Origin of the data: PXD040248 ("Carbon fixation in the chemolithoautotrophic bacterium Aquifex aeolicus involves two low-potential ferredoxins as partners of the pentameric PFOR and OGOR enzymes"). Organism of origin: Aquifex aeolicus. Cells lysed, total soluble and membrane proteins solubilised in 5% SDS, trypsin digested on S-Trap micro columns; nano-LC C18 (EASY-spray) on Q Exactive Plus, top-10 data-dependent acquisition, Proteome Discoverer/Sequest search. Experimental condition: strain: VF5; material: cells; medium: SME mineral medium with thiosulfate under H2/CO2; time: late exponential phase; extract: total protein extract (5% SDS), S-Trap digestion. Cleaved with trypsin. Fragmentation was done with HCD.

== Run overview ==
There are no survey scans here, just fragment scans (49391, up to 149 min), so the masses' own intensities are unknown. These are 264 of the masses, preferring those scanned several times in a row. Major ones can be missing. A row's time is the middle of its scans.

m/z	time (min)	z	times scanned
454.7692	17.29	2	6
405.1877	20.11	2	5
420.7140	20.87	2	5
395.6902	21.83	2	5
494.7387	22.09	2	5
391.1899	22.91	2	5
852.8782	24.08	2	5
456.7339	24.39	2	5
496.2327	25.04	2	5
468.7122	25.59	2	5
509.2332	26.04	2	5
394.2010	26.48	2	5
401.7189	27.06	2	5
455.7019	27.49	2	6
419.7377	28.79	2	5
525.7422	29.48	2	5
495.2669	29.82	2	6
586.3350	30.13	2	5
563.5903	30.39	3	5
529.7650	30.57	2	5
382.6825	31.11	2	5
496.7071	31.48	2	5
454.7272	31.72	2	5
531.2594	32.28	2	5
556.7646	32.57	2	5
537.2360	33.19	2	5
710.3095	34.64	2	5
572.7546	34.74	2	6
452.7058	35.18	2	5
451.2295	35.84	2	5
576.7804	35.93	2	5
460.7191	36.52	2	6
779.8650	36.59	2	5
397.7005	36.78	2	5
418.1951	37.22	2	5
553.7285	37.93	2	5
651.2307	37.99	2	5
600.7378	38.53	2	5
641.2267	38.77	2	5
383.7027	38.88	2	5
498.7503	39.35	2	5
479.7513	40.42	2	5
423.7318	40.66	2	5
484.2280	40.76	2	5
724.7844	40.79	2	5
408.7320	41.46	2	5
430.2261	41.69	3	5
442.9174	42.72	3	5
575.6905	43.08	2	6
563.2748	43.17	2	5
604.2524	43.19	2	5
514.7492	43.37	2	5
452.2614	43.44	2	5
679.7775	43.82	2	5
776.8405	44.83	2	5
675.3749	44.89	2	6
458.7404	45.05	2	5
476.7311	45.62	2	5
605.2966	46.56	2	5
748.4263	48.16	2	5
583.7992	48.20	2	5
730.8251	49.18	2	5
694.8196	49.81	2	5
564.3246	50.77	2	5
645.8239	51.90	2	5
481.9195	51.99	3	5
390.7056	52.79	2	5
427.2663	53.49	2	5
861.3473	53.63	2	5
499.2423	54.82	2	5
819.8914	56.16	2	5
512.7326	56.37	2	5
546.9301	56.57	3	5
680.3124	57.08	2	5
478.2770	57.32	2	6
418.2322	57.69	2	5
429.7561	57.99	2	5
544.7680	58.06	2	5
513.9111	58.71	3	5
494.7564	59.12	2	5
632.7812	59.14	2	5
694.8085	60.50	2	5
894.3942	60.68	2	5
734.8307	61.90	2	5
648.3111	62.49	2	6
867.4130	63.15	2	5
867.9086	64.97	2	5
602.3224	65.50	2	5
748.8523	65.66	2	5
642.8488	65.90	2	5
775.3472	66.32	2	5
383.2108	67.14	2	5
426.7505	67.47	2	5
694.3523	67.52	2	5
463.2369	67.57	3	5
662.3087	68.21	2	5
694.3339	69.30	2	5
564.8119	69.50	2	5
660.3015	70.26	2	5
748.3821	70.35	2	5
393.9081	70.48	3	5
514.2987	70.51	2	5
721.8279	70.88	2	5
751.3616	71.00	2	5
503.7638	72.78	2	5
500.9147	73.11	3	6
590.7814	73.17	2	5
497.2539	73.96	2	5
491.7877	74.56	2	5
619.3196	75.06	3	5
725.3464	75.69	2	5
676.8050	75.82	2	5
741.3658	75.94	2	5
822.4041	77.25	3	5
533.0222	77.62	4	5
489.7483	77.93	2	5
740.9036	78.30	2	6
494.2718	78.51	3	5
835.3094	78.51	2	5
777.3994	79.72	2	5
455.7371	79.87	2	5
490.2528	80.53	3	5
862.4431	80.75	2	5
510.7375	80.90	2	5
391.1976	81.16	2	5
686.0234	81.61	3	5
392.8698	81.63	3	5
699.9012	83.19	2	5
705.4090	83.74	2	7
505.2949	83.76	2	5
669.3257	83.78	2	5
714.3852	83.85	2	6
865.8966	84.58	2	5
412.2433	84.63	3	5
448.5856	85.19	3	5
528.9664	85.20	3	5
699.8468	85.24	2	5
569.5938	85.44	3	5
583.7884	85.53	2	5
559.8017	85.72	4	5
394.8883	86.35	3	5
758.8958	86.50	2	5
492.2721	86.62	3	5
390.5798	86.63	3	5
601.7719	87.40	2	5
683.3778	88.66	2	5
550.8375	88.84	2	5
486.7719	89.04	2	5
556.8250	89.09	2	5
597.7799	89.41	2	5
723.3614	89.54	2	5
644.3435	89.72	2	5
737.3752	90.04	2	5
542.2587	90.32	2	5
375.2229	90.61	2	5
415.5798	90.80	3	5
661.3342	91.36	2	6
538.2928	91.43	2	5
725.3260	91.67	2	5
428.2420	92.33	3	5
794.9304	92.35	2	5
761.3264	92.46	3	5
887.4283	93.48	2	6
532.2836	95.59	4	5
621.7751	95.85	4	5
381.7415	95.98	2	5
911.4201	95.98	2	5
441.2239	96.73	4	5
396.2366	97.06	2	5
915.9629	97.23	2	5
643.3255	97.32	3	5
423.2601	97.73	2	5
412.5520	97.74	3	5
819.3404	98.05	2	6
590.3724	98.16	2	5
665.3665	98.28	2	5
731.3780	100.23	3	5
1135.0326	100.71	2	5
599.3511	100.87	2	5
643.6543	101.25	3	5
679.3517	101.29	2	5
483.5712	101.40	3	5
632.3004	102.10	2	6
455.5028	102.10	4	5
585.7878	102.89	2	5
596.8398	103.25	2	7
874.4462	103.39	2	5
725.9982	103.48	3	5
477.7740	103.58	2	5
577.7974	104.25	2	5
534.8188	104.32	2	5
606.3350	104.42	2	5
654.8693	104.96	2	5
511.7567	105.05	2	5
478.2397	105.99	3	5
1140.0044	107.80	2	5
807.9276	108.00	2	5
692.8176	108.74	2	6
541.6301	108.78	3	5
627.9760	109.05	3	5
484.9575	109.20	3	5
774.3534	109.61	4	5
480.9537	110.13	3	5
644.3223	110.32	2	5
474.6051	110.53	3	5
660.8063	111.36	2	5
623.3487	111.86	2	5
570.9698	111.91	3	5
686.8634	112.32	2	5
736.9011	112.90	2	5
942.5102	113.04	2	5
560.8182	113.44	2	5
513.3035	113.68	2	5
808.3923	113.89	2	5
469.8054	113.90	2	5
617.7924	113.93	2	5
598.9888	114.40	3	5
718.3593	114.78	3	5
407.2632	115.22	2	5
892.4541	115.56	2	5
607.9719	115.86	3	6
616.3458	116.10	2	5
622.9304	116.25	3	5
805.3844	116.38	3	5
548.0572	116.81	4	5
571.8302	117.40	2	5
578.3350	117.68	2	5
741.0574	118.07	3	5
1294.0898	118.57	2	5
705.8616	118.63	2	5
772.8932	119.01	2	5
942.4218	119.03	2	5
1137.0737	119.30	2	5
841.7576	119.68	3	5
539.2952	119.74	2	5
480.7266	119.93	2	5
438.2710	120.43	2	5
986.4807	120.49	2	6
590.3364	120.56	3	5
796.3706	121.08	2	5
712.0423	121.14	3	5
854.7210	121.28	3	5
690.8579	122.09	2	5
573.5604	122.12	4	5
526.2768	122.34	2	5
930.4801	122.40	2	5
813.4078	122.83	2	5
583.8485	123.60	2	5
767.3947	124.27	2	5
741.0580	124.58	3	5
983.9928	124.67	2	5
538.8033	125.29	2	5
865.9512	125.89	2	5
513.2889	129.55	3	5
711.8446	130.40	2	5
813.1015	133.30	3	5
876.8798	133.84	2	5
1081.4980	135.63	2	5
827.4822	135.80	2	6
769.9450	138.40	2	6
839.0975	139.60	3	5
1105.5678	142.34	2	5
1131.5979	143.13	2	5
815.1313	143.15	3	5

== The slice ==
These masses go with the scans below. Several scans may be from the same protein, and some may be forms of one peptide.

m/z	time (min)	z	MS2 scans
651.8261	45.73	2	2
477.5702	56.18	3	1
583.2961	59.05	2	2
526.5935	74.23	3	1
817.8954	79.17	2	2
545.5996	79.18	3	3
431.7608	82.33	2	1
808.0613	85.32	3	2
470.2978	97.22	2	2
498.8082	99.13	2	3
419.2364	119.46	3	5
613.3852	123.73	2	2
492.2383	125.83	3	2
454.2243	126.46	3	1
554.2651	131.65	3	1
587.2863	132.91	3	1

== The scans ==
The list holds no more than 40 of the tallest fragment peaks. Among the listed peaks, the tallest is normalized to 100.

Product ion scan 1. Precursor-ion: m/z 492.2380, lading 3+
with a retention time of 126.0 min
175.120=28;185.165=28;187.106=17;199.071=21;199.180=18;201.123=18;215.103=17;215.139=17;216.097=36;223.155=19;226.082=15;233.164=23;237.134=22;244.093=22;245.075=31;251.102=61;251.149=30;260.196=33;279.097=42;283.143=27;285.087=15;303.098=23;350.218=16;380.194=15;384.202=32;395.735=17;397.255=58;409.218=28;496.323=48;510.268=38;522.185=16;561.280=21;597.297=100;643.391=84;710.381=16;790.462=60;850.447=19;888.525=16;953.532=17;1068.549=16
Sequences that fit:
  NEYDYFFVHIK, almost certain, 99%
Fragment annotation:
643.391,y5
790.462,y6
397.255,y3
496.323,y4
216.097,a2
260.196,y2
384.202,internal FVH
244.093,b2
395.735,y6++
953.532,y7
522.185,b4
350.218,internal VHI
1068.549,y8
226.082,b2-H2O

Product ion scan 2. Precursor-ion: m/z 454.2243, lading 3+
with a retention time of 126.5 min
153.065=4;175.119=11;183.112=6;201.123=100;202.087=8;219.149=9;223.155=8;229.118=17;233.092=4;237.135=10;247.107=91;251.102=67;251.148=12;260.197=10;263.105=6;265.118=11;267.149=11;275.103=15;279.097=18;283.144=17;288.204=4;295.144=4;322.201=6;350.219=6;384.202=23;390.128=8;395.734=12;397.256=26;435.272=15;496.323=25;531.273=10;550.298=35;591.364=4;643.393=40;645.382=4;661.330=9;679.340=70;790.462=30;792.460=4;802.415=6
Relative to scan 1, this peptide measures about 114.04 Da lighter. Shared peaks include scan 1's y2, y3, y4, y5, y6 and y6++.
Sequences that fit:
  EYDYFFVHIK, almost certain, 99%
Fragment annotation:
643.393,y5
790.462,y6
397.256,y3
496.323,y4
384.202,internal FVH
275.103,b2-H2O
395.734,y6++
265.118,a2
260.197,y2
531.273,internal FFVH
390.128,b3-H2O
322.201,y5++
350.219,internal VHI

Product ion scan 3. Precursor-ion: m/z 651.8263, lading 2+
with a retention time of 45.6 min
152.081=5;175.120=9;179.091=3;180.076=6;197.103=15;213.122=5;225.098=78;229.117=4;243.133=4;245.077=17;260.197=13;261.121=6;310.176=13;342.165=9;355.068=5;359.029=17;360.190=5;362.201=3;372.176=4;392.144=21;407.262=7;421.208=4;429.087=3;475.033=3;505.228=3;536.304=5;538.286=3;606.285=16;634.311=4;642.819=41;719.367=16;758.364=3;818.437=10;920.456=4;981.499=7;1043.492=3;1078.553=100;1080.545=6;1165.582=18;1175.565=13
Sequences that fit:
  HSPYVLGGTSER, almost certain, 99%
Fragment annotation:
1078.553,y10
225.098,b2
642.819,parent-H2O++
1165.582,y11
719.367,y7
606.285,y6
197.103,a2
818.437,y8
175.120,y1
981.499,y9
261.121,internal PY
360.190,y7++

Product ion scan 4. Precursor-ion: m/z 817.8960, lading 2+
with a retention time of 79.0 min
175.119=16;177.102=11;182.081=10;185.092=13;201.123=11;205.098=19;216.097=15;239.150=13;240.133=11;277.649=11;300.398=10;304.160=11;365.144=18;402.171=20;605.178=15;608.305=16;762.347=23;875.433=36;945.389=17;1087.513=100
Sequences that fit:
  GFSQKPDIPTMEER, almost certain, 99%
Fragment annotation:
1087.513,y9
875.433,y7
762.347,y6
205.098,b2
175.119,y1
608.305,y10++
216.097,internal SQ
304.160,y2
177.102,a2

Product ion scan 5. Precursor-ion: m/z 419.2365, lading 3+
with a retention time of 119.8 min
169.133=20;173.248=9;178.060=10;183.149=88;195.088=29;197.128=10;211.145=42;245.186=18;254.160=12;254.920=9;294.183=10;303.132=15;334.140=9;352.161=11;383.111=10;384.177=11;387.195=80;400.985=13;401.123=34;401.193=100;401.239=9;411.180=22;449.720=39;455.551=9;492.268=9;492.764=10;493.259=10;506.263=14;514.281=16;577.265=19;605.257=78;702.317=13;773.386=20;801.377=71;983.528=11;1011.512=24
Sequences that fit:
  GHSWHPVPLLI, almost certain, 99%
Fragment annotation:
401.193,b7++
183.149,internal PL-CO
605.257,b5
801.377,b7
211.145,internal PL
449.720,b8++
195.088,b2
1011.512,b9
411.180,internal HSW
169.133,internal PV-CO
773.386,a7
577.265,a5
245.186,y2
303.132,b5++
506.263,b9++
702.317,b6
294.183,internal PVP
197.128,internal PV

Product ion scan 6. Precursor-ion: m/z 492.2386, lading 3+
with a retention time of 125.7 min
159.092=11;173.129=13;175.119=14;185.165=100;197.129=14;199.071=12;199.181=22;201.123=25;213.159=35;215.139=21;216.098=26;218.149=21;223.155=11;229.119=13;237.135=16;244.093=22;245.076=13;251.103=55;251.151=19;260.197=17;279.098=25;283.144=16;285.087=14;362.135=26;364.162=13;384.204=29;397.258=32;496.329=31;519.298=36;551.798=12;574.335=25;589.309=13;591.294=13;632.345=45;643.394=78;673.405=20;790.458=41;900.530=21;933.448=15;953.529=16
Same precursor as scan 1 and at about the same time. Recurring here: scan 1's b2, y2, y3, y4, y5, y6 and y7.
Sequences that fit:
  NEYDYFFVHIK, almost certain, 99%
Fragment annotation:
643.394,y5
790.458,y6
397.258,y3
496.329,y4
384.204,internal FVH
216.098,a2
244.093,b2
260.197,y2
953.529,y7

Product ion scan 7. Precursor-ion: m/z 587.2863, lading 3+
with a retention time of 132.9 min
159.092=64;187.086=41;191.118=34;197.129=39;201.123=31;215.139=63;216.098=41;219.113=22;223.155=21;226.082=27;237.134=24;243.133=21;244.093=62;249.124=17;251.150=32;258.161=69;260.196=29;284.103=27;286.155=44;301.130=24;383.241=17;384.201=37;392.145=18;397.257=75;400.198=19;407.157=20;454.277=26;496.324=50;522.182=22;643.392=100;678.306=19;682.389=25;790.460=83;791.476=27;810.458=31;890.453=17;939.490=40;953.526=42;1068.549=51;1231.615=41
Against scan 6, this peptide measures about 285.14 Da heavier. Recurring here: scan 6's y2, y3, y4, y5, y6 and y7.
Sequences that fit:
  VWNEYDYFFVHIK, almost certain, 99%
Fragment annotation:
643.392,y5
790.460,y6
397.257,y3
258.161,a2
159.092,imm W
244.093,internal NE
1068.549,y8
496.324,y4
286.155,b2
953.526,y7
1231.615,y9
216.098,internal NE-CO
384.201,internal FVH
251.150,internal HI
260.196,y2
226.082,internal NE-H2O
237.134,internal VH
301.130,internal WN
522.182,internal NEYD
223.155,internal HI-CO
407.157,internal NEY
400.198,b3
Probably mixed in: ELAFEDIEQDIAHVK (3+), giving b2 243.133, y3 383.241, y4 454.277, y6 682.389, y8 939.490

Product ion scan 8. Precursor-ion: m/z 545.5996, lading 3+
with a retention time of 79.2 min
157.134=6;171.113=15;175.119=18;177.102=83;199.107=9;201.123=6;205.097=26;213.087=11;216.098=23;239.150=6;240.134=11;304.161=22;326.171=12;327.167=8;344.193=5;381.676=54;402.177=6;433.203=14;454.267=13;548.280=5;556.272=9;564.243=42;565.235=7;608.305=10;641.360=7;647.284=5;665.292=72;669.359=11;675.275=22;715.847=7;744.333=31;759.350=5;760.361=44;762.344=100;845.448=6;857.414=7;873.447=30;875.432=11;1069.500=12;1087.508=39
Same neutral mass as scan 4, in a different charge state and at about the same time. Recurring here: scan 4's b2, y1, y2, y6, y7, y9 and y10++.
Sequences that fit:
  GFSQKPDIPTMEER, almost certain, 99%
Fragment annotation:
762.344,y6
177.102,a2
665.292,y5
381.676,y6++
760.361,b7
564.243,y4
1087.508,y9
744.333,y6-H2O
873.447,b8
205.097,b2
216.098,internal SQ
304.161,y2
175.119,y1
171.113,internal PT-CO
433.203,y3
454.267,internal KPDI
326.171,internal PDI
1069.500,y9-H2O
875.432,y7
213.087,internal PD
608.305,y10++
199.107,internal PT
715.847,y12++
857.414,y7-H2O
402.177,b4-H2O
845.448,a8
344.193,internal SQK
647.284,y5-H2O
548.280,b5

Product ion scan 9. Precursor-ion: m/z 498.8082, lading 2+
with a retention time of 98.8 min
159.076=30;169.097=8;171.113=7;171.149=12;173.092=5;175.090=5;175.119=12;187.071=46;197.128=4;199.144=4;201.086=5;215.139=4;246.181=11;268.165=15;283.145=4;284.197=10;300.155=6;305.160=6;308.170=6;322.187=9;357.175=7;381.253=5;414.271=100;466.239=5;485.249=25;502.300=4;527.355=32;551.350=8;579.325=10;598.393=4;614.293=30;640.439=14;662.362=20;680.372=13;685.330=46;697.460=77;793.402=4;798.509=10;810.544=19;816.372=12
Sequences that fit:
  GELGIIPAVK, almost certain, 99%
Fragment annotation:
414.271,y4
697.460,y7
187.071,b2
527.355,y5
159.076,a2
810.544,y8
268.165,internal PAV
640.439,y6
246.181,y2
284.197,internal LGI
169.097,internal PA
171.113,internal LG
357.175,b4
300.155,b3

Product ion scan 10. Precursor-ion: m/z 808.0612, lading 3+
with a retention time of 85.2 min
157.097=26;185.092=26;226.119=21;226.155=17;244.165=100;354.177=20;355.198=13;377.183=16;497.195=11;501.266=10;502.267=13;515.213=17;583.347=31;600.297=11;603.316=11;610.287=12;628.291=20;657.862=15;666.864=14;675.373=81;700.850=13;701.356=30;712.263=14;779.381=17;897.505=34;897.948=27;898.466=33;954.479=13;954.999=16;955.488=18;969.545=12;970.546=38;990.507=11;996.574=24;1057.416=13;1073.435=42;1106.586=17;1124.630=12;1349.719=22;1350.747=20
Sequences that fit:
  SPGSDAINDTDPQQVGKEPLEPK, highly likely, 90%
Fragment annotation:
244.165,y2
675.373,y12++
1073.435,b11
897.505,y8
583.347,y5
897.948,y16++
185.092,b2
157.097,a2
996.574,y9
1349.719,y12
226.119,internal PQ
628.291,b7
354.177,internal PQQ
515.213,b6
226.155,y2-H2O
666.864,y12-NH3++
954.479,y17++
355.198,y3-H2O
1124.630,y10
610.287,b7-H2O
600.297,a7
497.195,b6-H2O

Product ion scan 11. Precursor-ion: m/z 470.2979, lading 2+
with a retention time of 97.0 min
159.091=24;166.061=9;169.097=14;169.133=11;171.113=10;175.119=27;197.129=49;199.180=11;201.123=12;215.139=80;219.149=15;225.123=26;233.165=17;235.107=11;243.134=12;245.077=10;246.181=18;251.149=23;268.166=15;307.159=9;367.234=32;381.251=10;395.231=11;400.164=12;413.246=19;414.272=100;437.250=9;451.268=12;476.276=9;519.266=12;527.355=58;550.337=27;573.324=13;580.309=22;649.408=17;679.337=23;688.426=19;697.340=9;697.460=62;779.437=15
Compared with scan 9, this peptide measures about 57.02 Da lighter. Recurring here: that scan's y2, y4, y5 and y7. Moved by the same mass: scan 9's b3 to 243.134 (b2 here).
Sequences that fit:
  ELGIIPAVK, almost certain, 98%
Fragment annotation:
414.272,y4
215.139,a2
697.460,y7
527.355,y5
225.123,b2-H2O
246.181,y2
268.166,internal PAV
169.097,internal PA
243.134,b2
395.231,b4-H2O
171.113,internal LG
381.251,internal GIIP

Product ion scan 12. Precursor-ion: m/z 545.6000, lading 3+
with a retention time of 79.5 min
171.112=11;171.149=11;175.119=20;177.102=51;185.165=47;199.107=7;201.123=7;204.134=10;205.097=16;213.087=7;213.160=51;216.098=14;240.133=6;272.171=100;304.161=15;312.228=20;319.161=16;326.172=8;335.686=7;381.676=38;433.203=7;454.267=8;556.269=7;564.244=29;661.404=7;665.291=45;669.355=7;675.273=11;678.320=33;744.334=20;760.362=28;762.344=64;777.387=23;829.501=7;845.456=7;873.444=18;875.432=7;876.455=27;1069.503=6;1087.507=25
Same neutral mass as scan 4, at another charge. Shared peaks include that scan's b2, y1, y2, y6, y7 and y9.
Sequences that fit:
  GFSQKPDIPTMEER, almost certain, 99%
Fragment annotation:
762.344,y6
177.102,a2
665.291,y5
381.676,y6++
564.244,y4
760.362,b7
1087.507,y9
175.119,y1
744.334,y6-H2O
873.444,b8
205.097,b2
304.161,y2
216.098,internal SQ
171.112,internal PT-CO
454.267,internal KPDI
326.172,internal PDI
875.432,y7
199.107,internal PT
433.203,y3
213.087,internal PD
845.456,a8
1069.503,y9-H2O
Probably mixed in: VIVVGYADPR (2+), giving b2 213.160, y2 272.171, b3 312.228, y6 678.320, y7 777.387, y8 876.455

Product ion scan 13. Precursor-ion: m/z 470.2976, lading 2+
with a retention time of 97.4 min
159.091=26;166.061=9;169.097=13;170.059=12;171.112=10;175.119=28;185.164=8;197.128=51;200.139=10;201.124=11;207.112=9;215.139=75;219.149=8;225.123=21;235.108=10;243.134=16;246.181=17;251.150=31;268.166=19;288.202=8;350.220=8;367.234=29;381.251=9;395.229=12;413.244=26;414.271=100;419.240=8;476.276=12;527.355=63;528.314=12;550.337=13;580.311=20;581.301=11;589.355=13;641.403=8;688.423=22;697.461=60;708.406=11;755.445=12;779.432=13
The same precursor as scan 11 and at about the same time. The peaks in common include scan 11's b2, y2, y4, y5 and y7.
Sequences that fit:
  ELGIIPAVK, almost certain, 98%
Fragment annotation:
414.271,y4
215.139,a2
527.355,y5
697.461,y7
413.244,b4
225.123,b2-H2O
268.166,internal PAV
246.181,y2
243.134,b2
169.097,internal PA
395.229,b4-H2O
171.112,internal LG
381.251,internal GIIP

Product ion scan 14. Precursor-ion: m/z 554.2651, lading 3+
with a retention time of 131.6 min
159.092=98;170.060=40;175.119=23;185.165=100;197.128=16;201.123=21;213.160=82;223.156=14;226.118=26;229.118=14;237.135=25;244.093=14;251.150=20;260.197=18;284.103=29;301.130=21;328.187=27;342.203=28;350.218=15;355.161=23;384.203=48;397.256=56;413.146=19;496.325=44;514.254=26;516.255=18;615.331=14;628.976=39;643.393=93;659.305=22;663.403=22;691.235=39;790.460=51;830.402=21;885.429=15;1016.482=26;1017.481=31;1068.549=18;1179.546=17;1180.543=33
Relative to scan 7, this peptide measures about 99.06 Da lighter. The peaks in common include scan 7's y2, y3, y4, y5, y6 and y8. Moved by the same mass: that scan's b3 to 301.130 (b2 here).
Sequences that fit:
  WNEYDYFFVHIK, almost certain, 99%
Fragment annotation:
159.092,imm W
643.393,y5
397.256,y3
790.460,y6
384.203,internal FVH
496.325,y4
691.235,b5-NH3
284.103,b2-NH3
301.130,b2
413.146,b3-NH3
1068.549,y8
260.197,y2
350.218,internal VHI

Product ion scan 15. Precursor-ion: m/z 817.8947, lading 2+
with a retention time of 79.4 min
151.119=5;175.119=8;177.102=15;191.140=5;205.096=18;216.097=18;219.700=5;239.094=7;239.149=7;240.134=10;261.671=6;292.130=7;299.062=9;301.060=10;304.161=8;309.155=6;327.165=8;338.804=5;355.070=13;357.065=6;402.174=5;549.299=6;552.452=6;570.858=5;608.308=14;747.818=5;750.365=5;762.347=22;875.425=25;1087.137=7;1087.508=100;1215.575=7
The same neutral mass as scan 8, in a different charge state and at about the same time. The peaks in common include that scan's b2, y1, y2, y6, y7, y9 and y10++.
Sequences that fit:
  GFSQKPDIPTMEER, almost certain, 99%
Fragment annotation:
1087.508,y9
875.425,y7
762.347,y6
205.096,b2
216.097,internal SQ
177.102,a2
608.308,y10++
175.119,y1
304.161,y2
292.130,b3
402.174,b4-H2O

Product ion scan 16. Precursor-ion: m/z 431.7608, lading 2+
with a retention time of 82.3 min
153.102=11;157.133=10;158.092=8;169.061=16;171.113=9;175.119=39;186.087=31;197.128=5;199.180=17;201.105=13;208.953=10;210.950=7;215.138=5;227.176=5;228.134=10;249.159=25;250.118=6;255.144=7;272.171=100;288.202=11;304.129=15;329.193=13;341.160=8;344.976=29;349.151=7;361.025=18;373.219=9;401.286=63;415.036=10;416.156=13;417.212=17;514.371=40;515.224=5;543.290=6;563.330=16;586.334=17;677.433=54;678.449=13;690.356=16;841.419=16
Sequences that fit:
  ANYILLR, almost certain, 99%
Fragment annotation:
401.286,y3
677.433,y5
514.371,y4
175.119,y1
186.087,b2
169.061,b2-NH3
288.202,y2
158.092,a2
349.151,b3

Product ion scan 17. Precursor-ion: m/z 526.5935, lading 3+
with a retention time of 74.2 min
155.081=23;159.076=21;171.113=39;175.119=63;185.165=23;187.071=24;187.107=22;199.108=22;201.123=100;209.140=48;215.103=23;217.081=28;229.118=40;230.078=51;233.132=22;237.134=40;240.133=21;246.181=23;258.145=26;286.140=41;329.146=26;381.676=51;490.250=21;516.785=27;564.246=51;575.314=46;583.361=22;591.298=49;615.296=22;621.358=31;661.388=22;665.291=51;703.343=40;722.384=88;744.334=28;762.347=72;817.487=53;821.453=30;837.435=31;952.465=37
Against scan 8, the neutral mass is about 57.02 Da lighter. Shared peaks include that scan's y1, y4, y5, y6 and y6++. Moved by the same mass: that scan's b7 to 703.343 (b6 here).
Sequences that fit:
  FSQKPDIPTMEER, highly likely, 90%
Fragment annotation:
762.347,y6
175.119,y1
564.246,y4
381.676,y6++
665.291,y5
703.343,b6
744.334,y6-H2O

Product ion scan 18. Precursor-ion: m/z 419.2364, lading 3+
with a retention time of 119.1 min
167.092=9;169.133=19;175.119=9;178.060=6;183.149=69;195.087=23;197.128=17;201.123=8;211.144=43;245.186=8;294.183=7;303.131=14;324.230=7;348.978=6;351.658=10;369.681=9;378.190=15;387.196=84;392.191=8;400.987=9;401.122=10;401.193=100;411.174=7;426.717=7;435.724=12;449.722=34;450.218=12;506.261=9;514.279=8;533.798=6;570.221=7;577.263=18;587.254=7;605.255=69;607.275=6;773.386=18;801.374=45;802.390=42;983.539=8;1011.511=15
The same precursor as scan 5. The peaks in common include that scan's b5, b5++, b7, b7++, b8++, b9, b9++ and y2.
Sequences that fit:
  GHSWHPVPLLI, almost certain, 99%
Fragment annotation:
401.193,b7++
183.149,internal PL-CO
605.255,b5
801.374,b7
211.144,internal PL
449.722,b8++
195.087,b2
169.133,internal PV-CO
577.263,a5
773.386,a7
197.128,internal PV
1011.511,b9
303.131,b5++
351.658,b6++
167.092,a2
506.261,b9++
245.186,y2
392.191,b7-H2O++
324.230,internal PLL
294.183,internal PVP
411.174,internal HSW
587.254,b5-H2O

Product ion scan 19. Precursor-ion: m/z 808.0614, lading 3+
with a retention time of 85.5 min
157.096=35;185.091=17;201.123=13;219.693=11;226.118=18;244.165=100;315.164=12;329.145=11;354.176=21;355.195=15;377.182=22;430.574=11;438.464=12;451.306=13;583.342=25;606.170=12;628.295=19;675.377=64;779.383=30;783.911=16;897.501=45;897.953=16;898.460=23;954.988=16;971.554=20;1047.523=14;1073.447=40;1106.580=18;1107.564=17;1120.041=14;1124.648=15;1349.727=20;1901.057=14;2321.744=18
Same precursor as scan 10 and at about the same time. Recurring here: that scan's b11, y2, y5, y8, y10, y12, y12++ and y16++.
Sequences that fit:
  SPGSDAINDTDPQQVGKEPLEPK, highly likely, 90%
Fragment annotation:
244.165,y2
675.377,y12++
897.501,y8
1073.447,b11
157.096,a2
583.342,y5
898.460,y16++ iso1
354.176,internal PQQ
1349.727,y12
628.295,b7
226.118,internal PQ
185.091,b2
897.953,y16++
355.195,y3-H2O
1124.648,y10
1047.523,y19++
315.164,internal GKE
329.145,b4

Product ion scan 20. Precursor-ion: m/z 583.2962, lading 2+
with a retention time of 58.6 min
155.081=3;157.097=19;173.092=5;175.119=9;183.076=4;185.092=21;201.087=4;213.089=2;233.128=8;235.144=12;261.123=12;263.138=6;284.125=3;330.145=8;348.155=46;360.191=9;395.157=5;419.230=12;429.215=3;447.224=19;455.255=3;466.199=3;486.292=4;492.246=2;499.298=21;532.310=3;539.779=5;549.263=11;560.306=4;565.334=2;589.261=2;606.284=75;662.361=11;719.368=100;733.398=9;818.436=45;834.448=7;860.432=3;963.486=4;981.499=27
Against scan 3, the neutral mass is about 137.06 Da lighter. Shared peaks include that scan's y1, y6, y7, y7++, y8 and y9.
Sequences that fit:
  SPYVLGGTSER, almost certain, 99%
Fragment annotation:
719.368,y7
606.284,y6
348.155,b3
818.436,y8
981.499,y9
185.092,b2
157.097,a2
447.224,b4
419.230,a4
261.123,internal PY
235.144,internal YV-CO
549.263,y5
175.119,y1
360.191,y7++
330.145,b3-H2O
233.128,internal PY-CO
263.138,internal YV
539.779,y10++
963.486,y9-H2O
560.306,b5
429.215,b4-H2O
532.310,a5
492.246,y4
589.261,y6-NH3

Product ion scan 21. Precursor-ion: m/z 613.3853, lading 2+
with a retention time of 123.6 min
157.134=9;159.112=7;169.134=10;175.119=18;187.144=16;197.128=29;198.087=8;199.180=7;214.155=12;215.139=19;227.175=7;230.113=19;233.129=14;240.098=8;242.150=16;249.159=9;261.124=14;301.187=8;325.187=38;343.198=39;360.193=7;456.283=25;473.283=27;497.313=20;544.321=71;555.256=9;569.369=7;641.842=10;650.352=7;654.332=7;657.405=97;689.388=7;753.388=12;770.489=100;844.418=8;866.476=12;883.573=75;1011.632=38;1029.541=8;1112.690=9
Sequences that fit:
  ITQLLLANALR, almost certain, 99%
Fragment annotation:
770.489,y7
657.405,y6
883.573,y8
544.321,y5
343.198,b3
1011.632,y9
325.187,b3-H2O
197.128,b2-H2O
473.283,y4
456.283,b4
230.113,internal TQ
215.139,b2
175.119,y1
187.144,a2
242.150,internal QL
214.155,internal QL-CO
1112.690,y10
569.369,b5
227.175,internal LL
199.180,internal LL-CO

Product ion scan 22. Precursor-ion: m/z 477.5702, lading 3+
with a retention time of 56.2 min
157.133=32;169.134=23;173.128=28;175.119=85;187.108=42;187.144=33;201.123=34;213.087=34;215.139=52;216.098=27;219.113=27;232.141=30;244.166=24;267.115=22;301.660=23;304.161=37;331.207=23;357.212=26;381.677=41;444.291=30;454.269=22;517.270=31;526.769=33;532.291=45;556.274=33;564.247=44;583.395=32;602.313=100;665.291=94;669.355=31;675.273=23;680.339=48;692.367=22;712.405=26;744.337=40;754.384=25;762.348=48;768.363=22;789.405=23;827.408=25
Compared with scan 17, the neutral mass is about 147.07 Da lighter. Recurring here: scan 17's y1, y4, y5, y6 and y6++. Shifted by that mass: that scan's b6 to 556.274 (b5 here).
Sequences that fit:
  SQKPDIPTMEER, almost certain, 99%
Fragment annotation:
665.291,y5
175.119,y1
762.348,y6
564.247,y4
381.677,y6++
744.337,y6-H2O
304.161,y2
556.274,b5
669.355,b6
216.098,b2
454.269,internal KPDI

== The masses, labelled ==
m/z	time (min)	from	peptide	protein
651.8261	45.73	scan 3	HSPYVLGGTSER	apgM
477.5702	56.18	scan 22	SQKPDIPTMEER	apgM
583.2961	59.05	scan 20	SPYVLGGTSER	apgM
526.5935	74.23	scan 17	FSQKPDIPTMEER	apgM
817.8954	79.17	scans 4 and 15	GFSQKPDIPTMEER	apgM
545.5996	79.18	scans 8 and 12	GFSQKPDIPTMEER	apgM
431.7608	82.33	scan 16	ANYILLR	apgM
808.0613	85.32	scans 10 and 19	SPGSDAINDTDPQQVGKEPLEPK	apgM
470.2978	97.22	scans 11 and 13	ELGIIPAVK	apgM
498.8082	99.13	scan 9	GELGIIPAVK	apgM
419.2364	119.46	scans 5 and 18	GHSWHPVPLLI	apgM
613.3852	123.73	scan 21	ITQLLLANALR	apgM
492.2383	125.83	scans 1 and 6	NEYDYFFVHIK	apgM
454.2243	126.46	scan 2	EYDYFFVHIK	apgM
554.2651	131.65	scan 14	WNEYDYFFVHIK	apgM
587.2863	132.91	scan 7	VWNEYDYFFVHIK	apgM

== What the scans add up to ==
- Scans 1, 2, 3, 4, 5, 6, 7, 8, 9, 10, 11, 12, 13, 14, 15, 16, 17, 18, 19, 20, 21 and 22: 15 peptides of Probable 2,3-bisphosphoglycerate-independent phosphoglycerate mutase (apgM, O66820). These scans cover residues 173-195, 225-245, 288-300, 350-372 and 381-401 of its 407 residues.